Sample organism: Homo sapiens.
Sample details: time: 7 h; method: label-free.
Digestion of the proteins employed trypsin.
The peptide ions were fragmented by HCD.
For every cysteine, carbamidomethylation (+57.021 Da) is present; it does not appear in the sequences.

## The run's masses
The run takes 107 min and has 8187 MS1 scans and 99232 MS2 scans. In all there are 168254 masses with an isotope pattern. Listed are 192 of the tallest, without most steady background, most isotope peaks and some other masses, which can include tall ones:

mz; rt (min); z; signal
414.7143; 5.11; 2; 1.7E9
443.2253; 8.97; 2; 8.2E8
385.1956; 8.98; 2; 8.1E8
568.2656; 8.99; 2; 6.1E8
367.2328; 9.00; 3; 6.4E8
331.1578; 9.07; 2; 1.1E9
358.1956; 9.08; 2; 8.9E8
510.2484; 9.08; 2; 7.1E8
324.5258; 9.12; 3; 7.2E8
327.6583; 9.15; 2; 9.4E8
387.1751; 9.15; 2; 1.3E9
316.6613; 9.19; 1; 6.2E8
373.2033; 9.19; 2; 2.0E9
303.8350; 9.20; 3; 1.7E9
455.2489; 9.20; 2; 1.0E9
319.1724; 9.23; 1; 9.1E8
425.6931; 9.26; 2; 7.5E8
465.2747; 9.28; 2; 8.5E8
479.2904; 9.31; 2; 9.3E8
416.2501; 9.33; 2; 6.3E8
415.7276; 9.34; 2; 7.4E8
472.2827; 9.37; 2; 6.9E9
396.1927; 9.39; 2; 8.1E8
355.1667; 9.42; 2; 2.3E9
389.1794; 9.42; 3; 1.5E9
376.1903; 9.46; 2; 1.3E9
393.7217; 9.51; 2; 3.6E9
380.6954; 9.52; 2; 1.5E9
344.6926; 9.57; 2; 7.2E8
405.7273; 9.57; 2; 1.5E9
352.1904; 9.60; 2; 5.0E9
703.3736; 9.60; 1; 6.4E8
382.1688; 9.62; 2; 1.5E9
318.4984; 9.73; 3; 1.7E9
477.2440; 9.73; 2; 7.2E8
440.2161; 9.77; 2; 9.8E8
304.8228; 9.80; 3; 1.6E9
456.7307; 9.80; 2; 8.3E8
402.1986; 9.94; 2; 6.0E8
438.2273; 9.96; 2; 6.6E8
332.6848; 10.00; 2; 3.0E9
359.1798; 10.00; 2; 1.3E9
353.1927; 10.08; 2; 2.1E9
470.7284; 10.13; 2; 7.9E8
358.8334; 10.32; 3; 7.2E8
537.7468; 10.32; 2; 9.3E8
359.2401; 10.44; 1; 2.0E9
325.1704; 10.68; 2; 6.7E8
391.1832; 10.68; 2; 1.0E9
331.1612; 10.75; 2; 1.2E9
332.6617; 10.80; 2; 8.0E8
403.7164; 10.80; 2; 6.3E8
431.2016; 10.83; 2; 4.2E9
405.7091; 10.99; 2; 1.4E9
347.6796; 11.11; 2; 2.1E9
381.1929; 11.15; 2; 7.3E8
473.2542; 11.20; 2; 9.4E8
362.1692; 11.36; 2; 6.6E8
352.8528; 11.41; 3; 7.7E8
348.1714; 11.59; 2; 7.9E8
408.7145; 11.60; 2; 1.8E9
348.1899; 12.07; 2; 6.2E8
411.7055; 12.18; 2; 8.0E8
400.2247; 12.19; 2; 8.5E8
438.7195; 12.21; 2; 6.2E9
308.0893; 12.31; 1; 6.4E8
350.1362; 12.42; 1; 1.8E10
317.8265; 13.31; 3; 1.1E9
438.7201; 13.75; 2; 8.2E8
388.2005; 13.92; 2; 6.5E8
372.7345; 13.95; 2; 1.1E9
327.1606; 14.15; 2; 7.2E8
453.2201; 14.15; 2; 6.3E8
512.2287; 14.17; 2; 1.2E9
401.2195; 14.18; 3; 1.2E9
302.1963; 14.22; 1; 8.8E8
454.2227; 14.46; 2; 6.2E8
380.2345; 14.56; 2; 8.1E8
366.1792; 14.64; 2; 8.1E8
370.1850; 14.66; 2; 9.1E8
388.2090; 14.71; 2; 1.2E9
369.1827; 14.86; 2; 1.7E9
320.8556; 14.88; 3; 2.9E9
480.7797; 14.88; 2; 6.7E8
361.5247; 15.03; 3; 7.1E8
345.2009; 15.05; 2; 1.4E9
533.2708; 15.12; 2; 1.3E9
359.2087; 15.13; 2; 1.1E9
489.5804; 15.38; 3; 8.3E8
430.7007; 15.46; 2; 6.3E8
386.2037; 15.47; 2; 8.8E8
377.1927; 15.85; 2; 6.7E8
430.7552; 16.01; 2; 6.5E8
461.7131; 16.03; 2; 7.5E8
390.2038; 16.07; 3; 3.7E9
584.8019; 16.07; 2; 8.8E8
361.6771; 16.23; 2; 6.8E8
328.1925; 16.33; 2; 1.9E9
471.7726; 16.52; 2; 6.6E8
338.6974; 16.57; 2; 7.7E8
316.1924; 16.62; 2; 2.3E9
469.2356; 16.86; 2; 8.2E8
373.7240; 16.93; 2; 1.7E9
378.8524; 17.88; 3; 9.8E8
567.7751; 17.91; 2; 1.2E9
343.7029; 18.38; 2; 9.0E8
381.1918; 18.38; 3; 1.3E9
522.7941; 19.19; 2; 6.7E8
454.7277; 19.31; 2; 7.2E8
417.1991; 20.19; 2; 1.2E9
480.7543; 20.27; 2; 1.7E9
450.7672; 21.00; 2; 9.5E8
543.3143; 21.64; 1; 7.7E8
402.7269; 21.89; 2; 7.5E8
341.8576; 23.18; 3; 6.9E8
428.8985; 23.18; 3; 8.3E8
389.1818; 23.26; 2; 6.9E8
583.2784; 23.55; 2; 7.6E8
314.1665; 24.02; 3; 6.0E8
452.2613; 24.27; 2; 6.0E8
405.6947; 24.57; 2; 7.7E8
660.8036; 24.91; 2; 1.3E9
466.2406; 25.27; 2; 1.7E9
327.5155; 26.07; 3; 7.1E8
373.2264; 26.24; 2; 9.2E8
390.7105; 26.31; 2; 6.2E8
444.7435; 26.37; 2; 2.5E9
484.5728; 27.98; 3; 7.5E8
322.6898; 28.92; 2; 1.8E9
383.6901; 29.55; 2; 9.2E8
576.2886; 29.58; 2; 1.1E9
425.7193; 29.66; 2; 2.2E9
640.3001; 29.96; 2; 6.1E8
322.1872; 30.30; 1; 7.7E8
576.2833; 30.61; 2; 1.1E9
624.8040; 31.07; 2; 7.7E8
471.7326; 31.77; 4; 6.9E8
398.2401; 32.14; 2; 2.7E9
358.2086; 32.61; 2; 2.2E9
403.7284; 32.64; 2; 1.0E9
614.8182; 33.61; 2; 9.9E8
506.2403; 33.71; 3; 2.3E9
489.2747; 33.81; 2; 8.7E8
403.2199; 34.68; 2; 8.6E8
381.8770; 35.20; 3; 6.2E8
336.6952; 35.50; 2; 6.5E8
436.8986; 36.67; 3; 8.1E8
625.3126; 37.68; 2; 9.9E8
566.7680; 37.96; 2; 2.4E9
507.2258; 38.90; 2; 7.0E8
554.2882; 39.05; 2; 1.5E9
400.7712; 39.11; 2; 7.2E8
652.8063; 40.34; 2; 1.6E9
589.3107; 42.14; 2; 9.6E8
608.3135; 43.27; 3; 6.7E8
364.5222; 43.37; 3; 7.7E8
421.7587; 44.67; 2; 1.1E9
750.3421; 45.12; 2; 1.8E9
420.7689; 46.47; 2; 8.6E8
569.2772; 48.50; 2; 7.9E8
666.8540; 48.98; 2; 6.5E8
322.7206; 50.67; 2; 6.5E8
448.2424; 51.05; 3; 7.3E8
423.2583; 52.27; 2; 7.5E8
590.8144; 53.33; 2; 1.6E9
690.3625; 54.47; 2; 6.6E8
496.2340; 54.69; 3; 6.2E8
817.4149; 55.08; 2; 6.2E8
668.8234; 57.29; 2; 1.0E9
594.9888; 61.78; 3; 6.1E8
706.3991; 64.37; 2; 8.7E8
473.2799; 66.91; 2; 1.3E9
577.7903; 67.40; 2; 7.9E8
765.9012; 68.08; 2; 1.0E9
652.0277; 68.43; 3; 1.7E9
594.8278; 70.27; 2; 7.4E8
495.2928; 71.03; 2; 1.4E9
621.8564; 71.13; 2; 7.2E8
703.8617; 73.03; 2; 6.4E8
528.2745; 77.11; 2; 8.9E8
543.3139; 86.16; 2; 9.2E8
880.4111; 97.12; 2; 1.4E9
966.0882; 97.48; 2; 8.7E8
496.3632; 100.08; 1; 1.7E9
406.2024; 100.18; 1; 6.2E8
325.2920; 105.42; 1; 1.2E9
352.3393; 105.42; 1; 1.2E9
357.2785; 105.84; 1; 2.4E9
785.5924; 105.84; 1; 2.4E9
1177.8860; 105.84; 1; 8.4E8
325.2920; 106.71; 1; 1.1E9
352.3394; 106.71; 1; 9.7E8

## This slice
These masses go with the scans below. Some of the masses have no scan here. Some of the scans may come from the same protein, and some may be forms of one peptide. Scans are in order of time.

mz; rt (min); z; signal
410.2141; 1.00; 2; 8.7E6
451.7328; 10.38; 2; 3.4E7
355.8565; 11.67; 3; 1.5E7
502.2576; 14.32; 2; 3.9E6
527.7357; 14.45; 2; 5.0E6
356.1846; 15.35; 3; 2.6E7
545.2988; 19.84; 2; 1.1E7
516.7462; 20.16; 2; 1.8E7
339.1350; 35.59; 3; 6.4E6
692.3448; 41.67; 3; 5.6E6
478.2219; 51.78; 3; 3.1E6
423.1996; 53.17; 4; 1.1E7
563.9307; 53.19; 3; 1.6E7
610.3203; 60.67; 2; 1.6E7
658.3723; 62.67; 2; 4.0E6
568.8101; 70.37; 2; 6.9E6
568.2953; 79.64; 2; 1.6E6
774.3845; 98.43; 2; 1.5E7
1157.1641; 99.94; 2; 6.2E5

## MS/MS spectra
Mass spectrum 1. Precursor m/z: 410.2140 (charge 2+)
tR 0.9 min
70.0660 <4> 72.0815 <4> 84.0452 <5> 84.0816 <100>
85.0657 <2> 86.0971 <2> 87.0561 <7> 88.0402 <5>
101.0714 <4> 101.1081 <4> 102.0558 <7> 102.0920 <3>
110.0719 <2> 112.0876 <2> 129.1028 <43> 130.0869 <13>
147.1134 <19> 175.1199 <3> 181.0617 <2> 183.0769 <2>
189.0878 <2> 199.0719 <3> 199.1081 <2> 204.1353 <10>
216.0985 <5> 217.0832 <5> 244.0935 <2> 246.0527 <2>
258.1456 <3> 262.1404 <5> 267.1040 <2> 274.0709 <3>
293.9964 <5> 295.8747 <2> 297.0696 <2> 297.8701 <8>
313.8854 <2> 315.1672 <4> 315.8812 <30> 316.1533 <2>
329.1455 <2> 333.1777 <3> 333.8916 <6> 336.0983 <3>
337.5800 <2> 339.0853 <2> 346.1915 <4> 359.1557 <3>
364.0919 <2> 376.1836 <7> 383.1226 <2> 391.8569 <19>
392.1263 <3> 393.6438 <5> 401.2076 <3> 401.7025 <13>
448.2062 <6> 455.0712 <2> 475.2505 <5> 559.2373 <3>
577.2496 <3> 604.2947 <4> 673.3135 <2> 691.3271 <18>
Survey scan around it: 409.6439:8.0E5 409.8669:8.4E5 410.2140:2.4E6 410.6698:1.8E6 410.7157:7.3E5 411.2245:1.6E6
Labelled peaks: y1+ (147.1134); y2+ (262.1404); y3+ (376.1836); y4+ (475.2505); y5+ (604.2947); y6+ (691.3271); b6+ (673.3135); y1-H2O+ (129.1028); y1-NH3+ (130.0869); y3-NH3+ (359.1557); b2-NH3+ (199.1081); a1+ (101.1081); prec-H2O++ (401.2076); prec-NH3++ (401.7025); int(SEV) (316.1533); int(VND) (329.1455); Imm-V (72.0815); Imm-E-H2O (84.0452); Imm-K-NH3 (84.0816); Imm-N (87.0561); Imm-D (88.0402); Imm-E (102.0558)
Interpretation: KSEVNDK, probability 0.99
Protein: Structural maintenance of chromosomes protein 1A (SMC1A, Q14683)

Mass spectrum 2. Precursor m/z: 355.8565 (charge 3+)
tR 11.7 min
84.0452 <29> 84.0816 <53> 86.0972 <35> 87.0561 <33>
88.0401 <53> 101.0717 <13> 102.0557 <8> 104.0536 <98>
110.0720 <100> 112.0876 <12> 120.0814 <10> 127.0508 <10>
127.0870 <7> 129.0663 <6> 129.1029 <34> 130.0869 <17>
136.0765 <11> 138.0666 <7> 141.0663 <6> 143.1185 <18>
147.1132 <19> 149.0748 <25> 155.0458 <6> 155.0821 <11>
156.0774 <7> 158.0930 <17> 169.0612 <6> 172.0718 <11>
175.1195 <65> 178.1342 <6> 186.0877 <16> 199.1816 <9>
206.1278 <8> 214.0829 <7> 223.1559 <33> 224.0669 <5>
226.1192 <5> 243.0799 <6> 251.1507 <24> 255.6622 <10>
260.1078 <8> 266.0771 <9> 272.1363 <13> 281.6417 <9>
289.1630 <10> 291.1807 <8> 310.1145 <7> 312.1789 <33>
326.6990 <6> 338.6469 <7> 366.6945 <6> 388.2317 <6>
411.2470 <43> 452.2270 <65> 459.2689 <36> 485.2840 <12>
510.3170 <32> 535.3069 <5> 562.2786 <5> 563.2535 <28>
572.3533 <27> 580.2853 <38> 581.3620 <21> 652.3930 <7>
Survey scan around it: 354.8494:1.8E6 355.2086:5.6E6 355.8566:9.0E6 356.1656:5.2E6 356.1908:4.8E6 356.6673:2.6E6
Labelled peaks: y1+ (175.1195); y2+ (312.1789); y3+ (411.2470); y3++ (206.1278); y4+ (510.3170); y4++ (255.6622); y5++ (291.1807); y6+ (652.3930); y6++ (326.6990); b2+ (172.0718); y1-NH3+ (158.0930); b2-NH3+ (155.0458); a1+ (87.0561); a3+ (272.1363); Imm-Q-NH3 (84.0452); Imm-Q (101.0717); Imm-H (110.0720); Imm-R-NH3 (112.0876)
Interpretation: NGQNAAVVHR, probability 0.99
Protein: Torsin-1A-interacting protein 1 (TOR1AIP1, Q5JTV8)

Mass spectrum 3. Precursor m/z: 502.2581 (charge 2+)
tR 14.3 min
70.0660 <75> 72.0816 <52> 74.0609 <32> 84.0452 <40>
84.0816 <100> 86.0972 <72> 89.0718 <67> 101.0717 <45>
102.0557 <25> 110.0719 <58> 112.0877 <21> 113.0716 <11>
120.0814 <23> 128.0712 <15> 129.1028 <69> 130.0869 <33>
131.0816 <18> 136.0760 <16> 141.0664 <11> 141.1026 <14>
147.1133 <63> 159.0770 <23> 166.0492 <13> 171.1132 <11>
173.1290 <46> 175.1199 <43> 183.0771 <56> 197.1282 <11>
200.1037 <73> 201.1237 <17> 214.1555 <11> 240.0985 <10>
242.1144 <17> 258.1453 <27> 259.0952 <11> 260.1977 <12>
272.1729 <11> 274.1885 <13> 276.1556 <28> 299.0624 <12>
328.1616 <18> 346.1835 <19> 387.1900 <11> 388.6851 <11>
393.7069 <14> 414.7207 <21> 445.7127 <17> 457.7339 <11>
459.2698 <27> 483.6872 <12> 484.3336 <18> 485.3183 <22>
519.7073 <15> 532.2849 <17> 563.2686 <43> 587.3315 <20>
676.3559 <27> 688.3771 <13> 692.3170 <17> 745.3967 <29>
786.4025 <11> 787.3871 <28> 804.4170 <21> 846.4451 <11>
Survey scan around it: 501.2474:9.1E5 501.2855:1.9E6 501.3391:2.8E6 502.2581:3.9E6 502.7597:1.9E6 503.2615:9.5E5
Labelled peaks: y1+ (147.1133); y2+ (276.1556); y5+ (563.2686); y6+ (676.3559); y7+ (804.4170); b2+ (200.1037); b3+ (328.1616); y1-H2O+ (129.1028); y1-NH3+ (130.0869); y2-H2O+ (258.1453); y3-H2O+ (387.1900); y7-H2O+ (786.4025); y7-NH3+ (787.3871); y7-H2O++ (393.7069); y8-H2O++ (457.7339); b2-NH3+ (183.0771); Imm-T (74.0609); Imm-E-H2O (84.0452); Imm-K-NH3 (84.0816); Imm-L/I (86.0972); Imm-Q (101.0717); Imm-E (102.0557)
Interpretation: AQQLGTEEK, probability 0.99
Protein: Rho GTPase-activating protein 11A (ARHGAP11A, Q6P4F7) (or a close relative)

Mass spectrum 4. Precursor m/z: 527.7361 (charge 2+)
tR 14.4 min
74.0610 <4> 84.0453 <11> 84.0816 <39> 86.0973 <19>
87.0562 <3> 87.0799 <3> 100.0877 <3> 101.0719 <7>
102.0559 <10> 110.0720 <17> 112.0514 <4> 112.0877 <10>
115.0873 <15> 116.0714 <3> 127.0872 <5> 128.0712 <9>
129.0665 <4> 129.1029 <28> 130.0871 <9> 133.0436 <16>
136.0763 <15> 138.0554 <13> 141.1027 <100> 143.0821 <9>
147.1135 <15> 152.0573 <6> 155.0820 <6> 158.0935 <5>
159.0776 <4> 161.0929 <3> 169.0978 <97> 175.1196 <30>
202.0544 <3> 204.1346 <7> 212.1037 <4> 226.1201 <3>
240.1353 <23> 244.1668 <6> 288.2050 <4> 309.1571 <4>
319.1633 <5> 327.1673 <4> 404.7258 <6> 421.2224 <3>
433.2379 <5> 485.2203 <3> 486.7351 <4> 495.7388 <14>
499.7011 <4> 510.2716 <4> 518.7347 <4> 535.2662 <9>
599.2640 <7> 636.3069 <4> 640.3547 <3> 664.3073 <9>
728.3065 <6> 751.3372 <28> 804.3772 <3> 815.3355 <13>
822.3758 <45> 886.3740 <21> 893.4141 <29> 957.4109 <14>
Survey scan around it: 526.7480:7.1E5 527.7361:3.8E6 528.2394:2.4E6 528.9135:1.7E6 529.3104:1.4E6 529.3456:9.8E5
Labelled peaks: y1+ (175.1196); y3+ (485.2203); y4+ (599.2640); y5+ (728.3065); y6+ (815.3355); y7+ (886.3740); y8+ (957.4109); b2+ (169.0978); b3+ (240.1353); b4+ (327.1673); y1-NH3+ (158.0935); y3-CH4SO+ (421.2224); y4-CH4SO+ (535.2662); y5-CH4SO+ (664.3073); y6-CH4SO+ (751.3372); y7-CH4SO+ (822.3758); y8-CH4SO+ (893.4141); b4-H2O+ (309.1571); a2+ (141.1027); prec-CH4SO++ (495.7388); prec-H2O++ (518.7347); int(AA-CO) (115.0873); int(AA) (143.0821); int(AS) (159.0776); Imm-E-H2O (84.0453); Imm-N (87.0562); Imm-E (102.0559); Imm-R-NH3 (112.0877); Imm-Y (136.0763)
Interpretation: PAASENYM[Oxidation]R, probability 0.99
Protein: General transcription factor IIF subunit 2 (GTF2F2, P13984)

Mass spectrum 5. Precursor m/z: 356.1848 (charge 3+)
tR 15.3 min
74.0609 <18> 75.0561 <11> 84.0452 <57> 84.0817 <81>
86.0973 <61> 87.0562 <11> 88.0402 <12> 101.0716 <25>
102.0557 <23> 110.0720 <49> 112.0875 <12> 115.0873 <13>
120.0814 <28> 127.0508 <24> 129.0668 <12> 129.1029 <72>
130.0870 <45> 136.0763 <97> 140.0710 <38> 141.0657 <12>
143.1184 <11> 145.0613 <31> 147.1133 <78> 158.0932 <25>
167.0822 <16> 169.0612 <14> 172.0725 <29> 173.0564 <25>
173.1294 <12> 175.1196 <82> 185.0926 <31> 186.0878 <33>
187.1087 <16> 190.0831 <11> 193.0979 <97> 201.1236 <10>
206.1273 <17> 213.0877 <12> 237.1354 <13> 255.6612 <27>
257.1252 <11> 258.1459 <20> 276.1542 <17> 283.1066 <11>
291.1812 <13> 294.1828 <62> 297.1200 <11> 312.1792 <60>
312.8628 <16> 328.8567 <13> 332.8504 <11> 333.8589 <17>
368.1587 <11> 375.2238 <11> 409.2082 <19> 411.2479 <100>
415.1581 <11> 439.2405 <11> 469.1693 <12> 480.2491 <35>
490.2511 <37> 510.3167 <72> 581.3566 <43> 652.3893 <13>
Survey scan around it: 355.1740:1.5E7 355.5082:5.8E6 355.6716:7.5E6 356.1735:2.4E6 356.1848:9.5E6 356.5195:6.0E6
Relative to scan 2, the neutral mass is about 0.98 Da heavier. Recurring here: scan 2's y1+, y2+, y3+, y3++, y4+, y4++, y5++ and y6+. Moved by the same mass: scan 2's b2+ to 173.0564.
Labelled peaks: y1+ (175.1196); y2+ (312.1792); y3+ (411.2479); y3++ (206.1273); y4+ (510.3167); y4++ (255.6612); y5+ (581.3566); y5++ (291.1812); y6+ (652.3893); b2+ (173.0564); b4+ (415.1581); y1-NH3+ (158.0932); y8-NH3++ (439.2405); b3-H2O+ (283.1066); b5-NH3+ (469.1693); a1+ (88.0402); a2+ (145.0613); int(NAA) (257.1252); Imm-Q-NH3 (84.0452); Imm-N (87.0562); Imm-Q (101.0716); Imm-H (110.0720); Imm-R-NH3 (112.0875)
Interpretation: N[Deamidated]GQNAAVVHR, probability 0.80 or NGQN[Deamidated]AAVVHR, probability 0.15
Localization is not certain.
Protein: Torsin-1A-interacting protein 1 (TOR1AIP1, Q5JTV8)

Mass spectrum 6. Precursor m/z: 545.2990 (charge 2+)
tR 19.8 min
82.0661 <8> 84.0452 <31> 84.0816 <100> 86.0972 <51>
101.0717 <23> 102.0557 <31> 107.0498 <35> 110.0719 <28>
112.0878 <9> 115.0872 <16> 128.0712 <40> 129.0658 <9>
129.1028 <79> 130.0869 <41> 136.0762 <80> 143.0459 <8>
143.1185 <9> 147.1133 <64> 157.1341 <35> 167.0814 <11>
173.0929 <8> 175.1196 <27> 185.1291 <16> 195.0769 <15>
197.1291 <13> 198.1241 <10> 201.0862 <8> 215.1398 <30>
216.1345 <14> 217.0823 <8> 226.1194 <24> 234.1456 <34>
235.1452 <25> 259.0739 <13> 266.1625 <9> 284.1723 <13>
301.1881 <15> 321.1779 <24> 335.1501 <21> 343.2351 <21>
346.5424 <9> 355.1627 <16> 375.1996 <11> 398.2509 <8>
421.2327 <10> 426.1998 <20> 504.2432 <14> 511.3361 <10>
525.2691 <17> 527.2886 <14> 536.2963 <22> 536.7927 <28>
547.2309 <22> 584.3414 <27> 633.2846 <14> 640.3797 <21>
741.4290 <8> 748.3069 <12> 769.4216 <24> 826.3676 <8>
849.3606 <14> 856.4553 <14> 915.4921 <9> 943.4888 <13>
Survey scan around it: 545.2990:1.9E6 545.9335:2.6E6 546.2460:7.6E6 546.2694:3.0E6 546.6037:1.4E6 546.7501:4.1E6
Labelled peaks: y1+ (147.1133); y2+ (234.1456); y3+ (321.1779); b3+ (398.2509); b4+ (511.3361); b5+ (640.3797); b6+ (769.4216); b7+ (856.4553); b8+ (943.4888); y1-H2O+ (129.1028); y1-NH3+ (130.0869); y2-H2O+ (216.1345); a6+ (741.4290); a8+ (915.4921); prec-H2O++ (536.2963); prec-NH3++ (536.7927); Imm-E-H2O (84.0452); Imm-K-NH3 (84.0816); Imm-L/I (86.0972); Imm-Q (101.0717); Imm-E (102.0557); Imm-R-NH3 (112.0878)
Interpretation: RLQIEESSK, probability 0.99
Protein: General transcription factor IIF subunit 2 (GTF2F2, P13984)

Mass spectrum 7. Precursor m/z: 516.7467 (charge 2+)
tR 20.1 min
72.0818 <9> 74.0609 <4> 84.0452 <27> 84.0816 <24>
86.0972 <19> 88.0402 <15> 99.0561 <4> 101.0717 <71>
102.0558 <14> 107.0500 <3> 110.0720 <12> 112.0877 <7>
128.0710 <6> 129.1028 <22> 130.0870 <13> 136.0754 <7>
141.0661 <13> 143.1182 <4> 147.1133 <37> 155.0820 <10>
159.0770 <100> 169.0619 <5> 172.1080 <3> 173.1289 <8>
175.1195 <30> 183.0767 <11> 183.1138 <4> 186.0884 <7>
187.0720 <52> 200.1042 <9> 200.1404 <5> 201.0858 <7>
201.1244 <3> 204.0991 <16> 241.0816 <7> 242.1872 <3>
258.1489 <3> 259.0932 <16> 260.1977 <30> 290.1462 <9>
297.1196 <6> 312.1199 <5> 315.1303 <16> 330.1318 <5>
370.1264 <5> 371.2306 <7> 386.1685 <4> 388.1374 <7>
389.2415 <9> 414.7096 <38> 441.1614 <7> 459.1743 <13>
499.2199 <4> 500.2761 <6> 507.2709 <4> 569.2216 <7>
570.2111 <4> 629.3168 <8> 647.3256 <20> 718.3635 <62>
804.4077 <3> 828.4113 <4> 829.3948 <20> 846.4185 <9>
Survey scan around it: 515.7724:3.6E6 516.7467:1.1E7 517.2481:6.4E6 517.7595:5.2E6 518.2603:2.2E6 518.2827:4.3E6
Labelled peaks: y1+ (147.1133); y2+ (260.1977); y3+ (389.2415); y5+ (647.3256); y6+ (718.3635); y7+ (846.4185); b2+ (187.0720); b3+ (315.1303); b4+ (386.1685); y1-H2O+ (129.1028); y1-NH3+ (130.0870); y2-H2O+ (242.1872); y3-H2O+ (371.2306); y4-H2O+ (500.2761); y5-H2O+ (629.3168); y7-H2O+ (828.4113); y7-NH3+ (829.3948); y7-H2O++ (414.7096); b2-H2O+ (169.0619); b3-H2O+ (297.1196); a1+ (88.0402); a2+ (159.0770); int(AQ-CO) (172.1080); int(AE-H2O) (183.0767); int(AQ) (200.1042); int(AE) (201.0858); int(EE-H2O) (241.0816); int(EE) (259.0932); int(AEE-H2O) (312.1199); int(AEE) (330.1318); int(EEE-H2O) (370.1264); int(EEE) (388.1374); int(AEEE) (459.1743); Imm-E-H2O (84.0452); Imm-K-NH3 (84.0816); Imm-L/I (86.0972); Imm-Q (101.0717); Imm-E (102.0558)
Interpretation: DAQAEEEIK, probability 0.99
Protein: Structural maintenance of chromosomes protein 1A (SMC1A, Q14683)

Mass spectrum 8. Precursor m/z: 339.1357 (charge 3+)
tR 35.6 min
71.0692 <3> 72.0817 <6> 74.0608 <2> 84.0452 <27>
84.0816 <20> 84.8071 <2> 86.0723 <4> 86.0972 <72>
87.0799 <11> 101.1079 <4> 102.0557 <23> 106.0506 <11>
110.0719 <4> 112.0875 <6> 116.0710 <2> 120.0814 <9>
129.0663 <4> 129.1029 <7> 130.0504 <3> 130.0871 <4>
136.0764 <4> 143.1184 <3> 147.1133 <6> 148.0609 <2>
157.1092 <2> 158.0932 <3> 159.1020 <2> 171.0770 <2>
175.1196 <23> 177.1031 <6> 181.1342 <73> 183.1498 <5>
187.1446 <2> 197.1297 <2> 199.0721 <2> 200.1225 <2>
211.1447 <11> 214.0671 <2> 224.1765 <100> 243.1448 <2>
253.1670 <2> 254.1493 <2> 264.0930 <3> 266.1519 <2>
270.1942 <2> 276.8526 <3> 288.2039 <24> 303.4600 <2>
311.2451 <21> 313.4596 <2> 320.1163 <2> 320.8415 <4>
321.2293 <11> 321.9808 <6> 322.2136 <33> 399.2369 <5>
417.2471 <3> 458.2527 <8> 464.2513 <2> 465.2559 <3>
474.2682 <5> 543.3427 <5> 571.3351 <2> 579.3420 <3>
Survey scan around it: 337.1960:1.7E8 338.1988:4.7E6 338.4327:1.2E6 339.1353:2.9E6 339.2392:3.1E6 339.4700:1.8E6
Labelled peaks: none made
Interpretation: none found

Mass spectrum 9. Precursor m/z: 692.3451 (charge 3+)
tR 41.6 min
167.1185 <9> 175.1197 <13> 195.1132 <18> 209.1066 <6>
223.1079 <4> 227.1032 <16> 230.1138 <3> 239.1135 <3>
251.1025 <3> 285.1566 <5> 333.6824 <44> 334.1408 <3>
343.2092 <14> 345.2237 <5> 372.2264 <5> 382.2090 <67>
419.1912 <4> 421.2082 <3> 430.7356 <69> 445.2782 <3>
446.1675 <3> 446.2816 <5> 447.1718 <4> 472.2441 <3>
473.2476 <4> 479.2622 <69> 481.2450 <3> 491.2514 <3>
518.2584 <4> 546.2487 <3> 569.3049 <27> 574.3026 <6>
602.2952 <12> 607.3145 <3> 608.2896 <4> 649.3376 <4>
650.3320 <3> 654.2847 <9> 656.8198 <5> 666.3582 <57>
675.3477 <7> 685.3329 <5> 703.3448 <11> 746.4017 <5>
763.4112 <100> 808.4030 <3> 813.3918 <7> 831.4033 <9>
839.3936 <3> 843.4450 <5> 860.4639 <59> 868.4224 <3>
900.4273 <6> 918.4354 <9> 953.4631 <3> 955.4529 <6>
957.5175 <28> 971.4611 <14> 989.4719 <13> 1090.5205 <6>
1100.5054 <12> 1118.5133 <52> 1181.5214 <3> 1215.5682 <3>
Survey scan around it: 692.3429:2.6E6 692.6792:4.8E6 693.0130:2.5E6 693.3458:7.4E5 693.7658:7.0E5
Labelled peaks: y1+ (175.1197); y3+ (343.2092); y5+ (569.3049); y5++ (285.1566); y6+ (666.3582); y6++ (333.6824); y7+ (763.4112); y7++ (382.2090); y8+ (860.4639); y8++ (430.7356); y9+ (957.5175); y9++ (479.2622); b2+ (251.1025); b5+ (602.2952); b6+ (703.3448); b7+ (831.4033); b8+ (918.4354); b9+ (989.4719); b10+ (1118.5133); b11+ (1215.5682); b11++ (608.2896); b12++ (656.8198); y6-NH3+ (649.3376); y8-NH3+ (843.4450); b3-H2O+ (334.1408); b6-H2O+ (685.3329); b7-H2O+ (813.3918); b8-H2O+ (900.4273); b9-H2O+ (971.4611); b10-H2O+ (1100.5054); a2+ (223.1079); a5+ (574.3026); a6+ (675.3477); a10+ (1090.5205); int(PP-CO) (167.1185); int(PP) (195.1132); int(EP) (227.1032); int(TQ) (230.1138); int(HT) (239.1135); int(EPPP) (421.2082); int(PPPPE) (518.2584)
Interpretation: YSTLHTQSAEPPPPPEPAR, probability 0.99
Protein: CD99 antigen-like protein 2 (CD99L2, Q8TCZ2)

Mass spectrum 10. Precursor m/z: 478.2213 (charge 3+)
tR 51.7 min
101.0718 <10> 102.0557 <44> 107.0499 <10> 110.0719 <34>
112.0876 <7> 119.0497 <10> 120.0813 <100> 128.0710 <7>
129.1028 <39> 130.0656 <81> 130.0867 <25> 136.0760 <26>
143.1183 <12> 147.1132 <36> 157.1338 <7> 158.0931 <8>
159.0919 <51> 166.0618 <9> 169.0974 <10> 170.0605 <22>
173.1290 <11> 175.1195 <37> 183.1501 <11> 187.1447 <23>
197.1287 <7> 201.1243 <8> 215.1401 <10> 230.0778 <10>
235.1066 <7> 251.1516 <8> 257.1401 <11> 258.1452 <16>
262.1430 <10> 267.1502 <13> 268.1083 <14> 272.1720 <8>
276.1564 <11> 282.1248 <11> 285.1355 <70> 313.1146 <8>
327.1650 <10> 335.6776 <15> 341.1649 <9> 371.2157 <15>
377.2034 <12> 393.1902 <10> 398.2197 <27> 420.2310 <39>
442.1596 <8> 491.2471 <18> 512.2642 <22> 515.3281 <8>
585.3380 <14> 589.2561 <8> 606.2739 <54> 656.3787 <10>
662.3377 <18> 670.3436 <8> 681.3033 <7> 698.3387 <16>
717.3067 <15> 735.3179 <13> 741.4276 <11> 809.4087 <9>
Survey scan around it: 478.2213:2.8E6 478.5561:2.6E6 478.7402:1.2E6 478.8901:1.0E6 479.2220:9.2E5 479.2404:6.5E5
Labelled peaks: y1+ (147.1132); y2+ (276.1564); y3+ (377.2034); y4+ (491.2471); y5+ (606.2739); y6+ (735.3179); b2+ (285.1355); b3+ (398.2197); b4+ (512.2642); b5+ (698.3387); y1-H2O+ (129.1028); y1-NH3+ (130.0867); y2-H2O+ (258.1452); y6-H2O+ (717.3067); b5-NH3++ (341.1649); a2+ (257.1401); a5+ (670.3436); int(DN) (230.0778); int(HI) (251.1516); Imm-E (102.0557); Imm-H (110.0719); Imm-F (120.0813); Imm-W (159.0919)
Interpretation: FHINWEDNTEK, probability 0.99
Protein: Histone chaperone ASF1A (ASF1A, Q9Y294)

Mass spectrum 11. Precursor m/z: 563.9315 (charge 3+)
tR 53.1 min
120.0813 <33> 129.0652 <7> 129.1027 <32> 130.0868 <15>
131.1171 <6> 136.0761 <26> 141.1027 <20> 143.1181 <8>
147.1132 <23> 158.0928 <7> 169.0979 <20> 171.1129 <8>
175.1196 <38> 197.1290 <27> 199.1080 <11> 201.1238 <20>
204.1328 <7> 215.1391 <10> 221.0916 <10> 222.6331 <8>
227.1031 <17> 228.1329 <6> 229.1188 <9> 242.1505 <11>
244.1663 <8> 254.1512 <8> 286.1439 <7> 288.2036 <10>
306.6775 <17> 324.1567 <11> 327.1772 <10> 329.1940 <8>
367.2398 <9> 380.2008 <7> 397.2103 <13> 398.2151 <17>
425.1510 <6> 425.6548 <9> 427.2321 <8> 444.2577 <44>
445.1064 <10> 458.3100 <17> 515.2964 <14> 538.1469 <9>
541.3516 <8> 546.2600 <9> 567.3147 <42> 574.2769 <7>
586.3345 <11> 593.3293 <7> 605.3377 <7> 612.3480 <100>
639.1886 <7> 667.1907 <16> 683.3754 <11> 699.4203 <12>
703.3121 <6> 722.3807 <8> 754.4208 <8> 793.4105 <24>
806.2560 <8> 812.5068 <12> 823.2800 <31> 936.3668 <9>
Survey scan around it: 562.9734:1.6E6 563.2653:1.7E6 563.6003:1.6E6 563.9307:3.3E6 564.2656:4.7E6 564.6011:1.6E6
Labelled peaks: y1+ (175.1196); y4+ (444.2577); y4++ (222.6331); y5+ (515.2964); y6+ (612.3480); y6++ (306.6775); y8+ (754.4208); b2+ (228.1329); b4+ (538.1469); b5+ (667.1907); b7+ (823.2800); b8+ (936.3668); y1-NH3+ (158.0928); y3-H2O+ (329.1940); y4-NH3+ (427.2321); b7-NH3+ (806.2560); int(GLA) (242.1505)
Interpretation: INQEEVGLAAPAPTAR with an iron(III) ion in place of three protons (+52.911 Da); the site is not settled, probability 0.90
Protein: Myeloid cell nuclear differentiation antigen (MNDA, P41218)

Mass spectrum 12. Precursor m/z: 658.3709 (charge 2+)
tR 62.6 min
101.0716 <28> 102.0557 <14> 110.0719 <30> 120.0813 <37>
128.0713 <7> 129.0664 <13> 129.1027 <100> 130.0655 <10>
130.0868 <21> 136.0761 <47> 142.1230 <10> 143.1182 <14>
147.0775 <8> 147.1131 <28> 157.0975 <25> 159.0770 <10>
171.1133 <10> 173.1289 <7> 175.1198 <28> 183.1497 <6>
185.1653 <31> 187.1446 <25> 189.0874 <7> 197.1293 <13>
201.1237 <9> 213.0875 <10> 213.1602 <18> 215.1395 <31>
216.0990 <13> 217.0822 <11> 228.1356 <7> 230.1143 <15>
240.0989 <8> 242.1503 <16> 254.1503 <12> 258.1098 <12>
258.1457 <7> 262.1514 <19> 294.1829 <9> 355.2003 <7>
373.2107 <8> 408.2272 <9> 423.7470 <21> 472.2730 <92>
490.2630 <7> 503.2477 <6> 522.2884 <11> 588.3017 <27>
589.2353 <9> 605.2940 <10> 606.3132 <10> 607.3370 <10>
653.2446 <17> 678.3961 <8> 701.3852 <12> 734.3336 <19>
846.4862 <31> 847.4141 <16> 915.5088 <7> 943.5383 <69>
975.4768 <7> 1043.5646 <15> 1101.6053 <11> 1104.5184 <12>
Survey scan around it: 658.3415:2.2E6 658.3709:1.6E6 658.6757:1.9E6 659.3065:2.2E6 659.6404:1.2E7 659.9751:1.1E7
Labelled peaks: y1+ (175.1198); y5+ (678.3961); y7+ (846.4862); y7++ (423.7470); y8+ (943.5383); y8++ (472.2730); y10+ (1101.6053); b2+ (215.1395); b4+ (373.2107); b2-H2O+ (197.1293); b3-H2O+ (254.1503); b4-H2O+ (355.2003); a2+ (187.1446); Imm-Y (136.0761)
Interpretation: LTGTPPAYLINR, probability 0.90
Protein: Isoform CSBP1 of Mitogen-activated protein kinase 14 (MAPK14, Q16539-2)
Another precursor seems to contribute: VLEQLEDLDSR/2 at m/z 658.84, with b2+ (213.1602); y2+ (262.1514); y4+ (490.2630); y5+ (605.2940); y6+ (734.3336); y7+ (847.4141); y8+ (975.4768); y9+ (1104.5184)

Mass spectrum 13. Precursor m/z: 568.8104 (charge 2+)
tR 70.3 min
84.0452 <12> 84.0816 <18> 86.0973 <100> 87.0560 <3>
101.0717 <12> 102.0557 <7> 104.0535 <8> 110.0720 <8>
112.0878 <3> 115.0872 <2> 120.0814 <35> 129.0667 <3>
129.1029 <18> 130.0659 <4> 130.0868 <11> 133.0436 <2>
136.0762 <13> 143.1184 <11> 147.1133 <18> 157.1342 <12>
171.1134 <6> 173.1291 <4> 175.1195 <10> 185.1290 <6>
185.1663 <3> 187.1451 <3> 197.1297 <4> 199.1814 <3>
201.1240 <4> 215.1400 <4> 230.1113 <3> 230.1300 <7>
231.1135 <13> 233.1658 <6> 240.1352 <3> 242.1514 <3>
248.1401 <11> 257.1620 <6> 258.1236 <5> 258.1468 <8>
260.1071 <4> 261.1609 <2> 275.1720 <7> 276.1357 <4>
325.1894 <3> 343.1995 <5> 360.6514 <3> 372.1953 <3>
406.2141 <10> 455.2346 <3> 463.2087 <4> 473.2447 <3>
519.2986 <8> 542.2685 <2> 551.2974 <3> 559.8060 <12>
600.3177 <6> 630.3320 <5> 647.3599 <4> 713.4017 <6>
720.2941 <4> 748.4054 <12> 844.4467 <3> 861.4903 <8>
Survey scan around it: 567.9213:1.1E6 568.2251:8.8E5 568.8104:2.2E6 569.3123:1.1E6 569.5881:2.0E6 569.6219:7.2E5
Labelled peaks: y1+ (147.1133); y2+ (275.1720); y3+ (406.2141); y4+ (519.2986); y5+ (647.3599); y6+ (748.4054); y7+ (861.4903); b2+ (276.1357); y1-H2O+ (129.1029); y1-NH3+ (130.0868); y2-H2O+ (257.1620); y2-NH3+ (258.1468); y5-NH3+ (630.3320); b2-H2O+ (258.1236); b3-NH3+ (372.1953); b4-NH3+ (473.2447); b5-H2O+ (600.3177); b6-H2O+ (713.4017); b7-H2O+ (844.4467); a1+ (101.0717); a2+ (248.1401); prec-H2O++ (559.8060); int(LT-CO) (187.1451); int(LT-H2O) (197.1297); int(LT) (215.1400); int(FL-CO) (233.1658); int(QL) (242.1514); int(MQ) (260.1071); int(FL) (261.1609); int(LTQ-H2O) (325.1894); int(LTQ) (343.1995); Imm-Q-NH3 (84.0452); Imm-K-NH3 (84.0816); Imm-L/I (86.0973); Imm-M (104.0535); Imm-F (120.0814)
Interpretation: QFLTQLMQK, probability 0.99
Protein: Splicing factor 3A subunit 1 (SF3A1, Q15459)

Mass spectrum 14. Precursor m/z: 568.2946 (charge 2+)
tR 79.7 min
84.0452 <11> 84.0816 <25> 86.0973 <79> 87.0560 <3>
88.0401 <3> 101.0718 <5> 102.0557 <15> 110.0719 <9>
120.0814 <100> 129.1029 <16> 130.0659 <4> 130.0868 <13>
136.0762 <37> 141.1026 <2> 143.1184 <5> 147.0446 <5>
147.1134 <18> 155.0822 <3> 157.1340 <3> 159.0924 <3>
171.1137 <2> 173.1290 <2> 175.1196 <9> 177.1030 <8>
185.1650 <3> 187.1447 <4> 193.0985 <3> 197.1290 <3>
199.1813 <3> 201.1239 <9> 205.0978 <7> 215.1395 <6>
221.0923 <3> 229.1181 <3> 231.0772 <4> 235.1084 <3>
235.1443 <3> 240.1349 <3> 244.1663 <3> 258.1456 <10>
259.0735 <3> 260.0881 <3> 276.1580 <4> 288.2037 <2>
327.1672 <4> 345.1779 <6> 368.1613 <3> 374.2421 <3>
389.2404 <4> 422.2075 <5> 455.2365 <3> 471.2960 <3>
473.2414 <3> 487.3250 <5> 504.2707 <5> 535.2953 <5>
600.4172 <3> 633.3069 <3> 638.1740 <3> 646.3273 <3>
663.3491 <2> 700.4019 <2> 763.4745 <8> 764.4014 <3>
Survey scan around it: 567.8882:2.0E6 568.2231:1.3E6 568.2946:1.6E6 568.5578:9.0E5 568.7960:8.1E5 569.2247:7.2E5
Labelled peaks: y1+ (147.1134); y3+ (422.2075); y4+ (535.2953); y5+ (663.3491); y6+ (764.4014); b4+ (473.2414); y1-H2O+ (129.1029); y1-NH3+ (130.0868); y2-NH3+ (258.1456); y4-CH4SO+ (471.2960); y5-NH3+ (646.3273); y6-CH4SO+ (700.4019); y8-NH3++ (504.2707); b4-H2O+ (455.2365); a1+ (84.0452); int(LT-CO) (187.1447); int(LT-H2O) (197.1290); int(LT) (215.1395); Imm-K-NH3 (84.0816); Imm-L/I (86.0973); Imm-Q (101.0718); Imm-F (120.0814)
Interpretation: [Gln->pyro-Glu]-QFLTQLM[Oxidation]QK, probability 0.99
Protein: Splicing factor 3A subunit 1 (SF3A1, Q15459)

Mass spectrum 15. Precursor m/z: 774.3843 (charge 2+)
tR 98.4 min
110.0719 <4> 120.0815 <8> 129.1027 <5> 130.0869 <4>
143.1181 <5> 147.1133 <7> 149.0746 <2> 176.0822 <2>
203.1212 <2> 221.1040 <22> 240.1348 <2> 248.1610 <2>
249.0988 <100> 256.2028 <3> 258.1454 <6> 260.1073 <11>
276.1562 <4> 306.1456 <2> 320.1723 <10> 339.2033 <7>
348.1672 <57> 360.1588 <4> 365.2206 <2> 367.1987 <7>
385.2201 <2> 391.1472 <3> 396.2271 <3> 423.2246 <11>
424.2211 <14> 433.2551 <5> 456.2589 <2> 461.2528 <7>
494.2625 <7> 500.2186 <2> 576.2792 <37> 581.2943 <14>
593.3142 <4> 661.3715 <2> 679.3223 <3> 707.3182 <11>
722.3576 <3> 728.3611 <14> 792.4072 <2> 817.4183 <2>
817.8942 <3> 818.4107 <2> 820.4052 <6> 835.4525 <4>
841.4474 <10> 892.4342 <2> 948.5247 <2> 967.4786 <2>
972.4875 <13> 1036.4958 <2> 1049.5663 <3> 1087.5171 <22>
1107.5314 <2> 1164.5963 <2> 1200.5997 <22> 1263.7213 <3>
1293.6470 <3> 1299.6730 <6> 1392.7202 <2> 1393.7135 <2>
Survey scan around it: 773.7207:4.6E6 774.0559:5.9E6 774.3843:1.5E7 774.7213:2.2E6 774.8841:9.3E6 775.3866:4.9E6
Labelled peaks: y1+ (147.1133); y2+ (276.1562); y3+ (423.2246); y4+ (494.2625); y5+ (581.2943); y6+ (728.3611); y7+ (841.4474); y8+ (972.4875); y9+ (1087.5171); y10+ (1200.5997); y11+ (1299.6730); b2+ (249.0988); b3+ (348.1672); b4+ (461.2528); b5+ (576.2792); b6+ (707.3182); b7+ (820.4052); b8+ (967.4786); y1-H2O+ (129.1027); y1-NH3+ (130.0869); y2-H2O+ (258.1454); b9-H2O+ (1036.4958); b10-H2O+ (1107.5314); a2+ (221.1040); a3+ (320.1723); a4+ (433.2551); a6+ (679.3223); a7+ (792.4072); int(FSA) (306.1456); int(LDM) (360.1588); Imm-H (110.0719); Imm-F (120.0815)
Interpretation: [Gln->pyro-Glu]-QHVLDMLFSAFEK, probability 0.99
Protein: General transcription factor IIF subunit 2 (GTF2F2, P13984)

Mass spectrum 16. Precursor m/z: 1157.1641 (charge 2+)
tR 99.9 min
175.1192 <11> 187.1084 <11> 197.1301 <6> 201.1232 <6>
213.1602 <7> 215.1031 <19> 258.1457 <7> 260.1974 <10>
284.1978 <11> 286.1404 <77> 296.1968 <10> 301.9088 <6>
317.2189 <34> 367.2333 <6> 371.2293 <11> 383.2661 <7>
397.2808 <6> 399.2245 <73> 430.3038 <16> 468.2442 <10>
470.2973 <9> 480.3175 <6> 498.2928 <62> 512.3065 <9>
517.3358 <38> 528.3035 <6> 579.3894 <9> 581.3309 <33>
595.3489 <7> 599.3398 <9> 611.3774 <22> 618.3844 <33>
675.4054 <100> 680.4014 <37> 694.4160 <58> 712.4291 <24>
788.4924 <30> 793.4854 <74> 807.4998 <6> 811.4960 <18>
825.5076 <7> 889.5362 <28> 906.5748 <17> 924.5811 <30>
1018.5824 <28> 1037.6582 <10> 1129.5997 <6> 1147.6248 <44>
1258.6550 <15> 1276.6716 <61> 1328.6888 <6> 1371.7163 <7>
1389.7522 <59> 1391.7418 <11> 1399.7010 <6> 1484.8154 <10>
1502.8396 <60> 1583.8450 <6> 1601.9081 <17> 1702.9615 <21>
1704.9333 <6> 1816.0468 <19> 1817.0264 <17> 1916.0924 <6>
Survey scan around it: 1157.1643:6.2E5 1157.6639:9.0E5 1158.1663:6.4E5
Labelled peaks: y2+ (260.1974); y3+ (317.2189); y4+ (430.3038); y5+ (517.3358); y6+ (618.3844); y7+ (675.4054); y8+ (788.4924); y9+ (889.5362); y10+ (1018.5824); y11+ (1147.6248); y12+ (1276.6716); y13+ (1389.7522); y14+ (1502.8396); y15+ (1601.9081); y16+ (1702.9615); y17+ (1816.0468); b2+ (215.1031); b3+ (286.1404); b4+ (399.2245); b5+ (498.2928); b6+ (611.3774); b7+ (712.4291); b8+ (811.4960); b9+ (924.5811); b10+ (1037.6582); y12-H2O+ (1258.6550); y14-H2O+ (1484.8154); b7-H2O+ (694.4160); b8-H2O+ (793.4854); b9-H2O+ (906.5748); a2+ (187.1084); a3+ (258.1457); a4+ (371.2293); a5+ (470.2973); int(TV) (201.1232); int(LV) (213.1602); int(VAL) (284.1978); int(VALV) (383.2661); int(ALVL) (397.2808)
Interpretation: DVALVLTVLLEEETLGTSLGLK, probability 0.99
Protein: Torsin-1A-interacting protein 1 (TOR1AIP1, Q5JTV8)

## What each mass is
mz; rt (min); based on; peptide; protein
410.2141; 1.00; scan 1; KSEVNDK; SMC1A
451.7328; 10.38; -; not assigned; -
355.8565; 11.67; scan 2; NGQNAAVVHR; TOR1AIP1
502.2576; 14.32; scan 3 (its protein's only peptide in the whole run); AQQLGTEEK; ARHGAP11A (or a close relative) (rests on one peptide)
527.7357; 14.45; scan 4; PAASENYM[Oxidation]R; GTF2F2
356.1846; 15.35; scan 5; N[Deamidated]GQNAAVVHR (site uncertain); TOR1AIP1
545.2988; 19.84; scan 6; RLQIEESSK; GTF2F2
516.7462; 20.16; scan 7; DAQAEEEIK; SMC1A
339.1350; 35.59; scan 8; not assigned; -
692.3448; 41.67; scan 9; YSTLHTQSAEPPPPPEPAR; CD99L2
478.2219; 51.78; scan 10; FHINWEDNTEK; ASF1A
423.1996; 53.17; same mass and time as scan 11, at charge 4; INQEEVGLAAPAPTAR with an iron(III) ion in place of three protons (+52.911 Da) (unlocalised); MNDA
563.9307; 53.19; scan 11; INQEEVGLAAPAPTAR + an iron(III) ion in place of three protons (+52.911 Da) (site open); MNDA
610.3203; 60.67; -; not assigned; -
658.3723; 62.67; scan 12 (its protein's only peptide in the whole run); LTGTPPAYLINR; MAPK14 (rests on one peptide)
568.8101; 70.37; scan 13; QFLTQLMQK; SF3A1
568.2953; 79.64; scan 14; [Gln->pyro-Glu]-QFLTQLM[Oxidation]QK; SF3A1
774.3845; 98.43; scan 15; [Gln->pyro-Glu]-QHVLDMLFSAFEK; GTF2F2
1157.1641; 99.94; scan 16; DVALVLTVLLEEETLGTSLGLK; TOR1AIP1

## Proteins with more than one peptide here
- Scans 1 and 7: 2 peptides of Structural maintenance of chromosomes protein 1A (SMC1A, Q14683). These scans cover residues 881-887 and 992-1000 of its 1233 residues.
- Scans 2, 5 and 16: 2 peptides of Torsin-1A-interacting protein 1 (TOR1AIP1, Q5JTV8). These scans cover residues 471-480 and 505-526 of its 583 residues.
- Scans 4, 6 and 15: 3 peptides of General transcription factor IIF subunit 2 (GTF2F2, P13984). These scans cover residues 118-126, 129-137 and 181-193 of its 249 residues.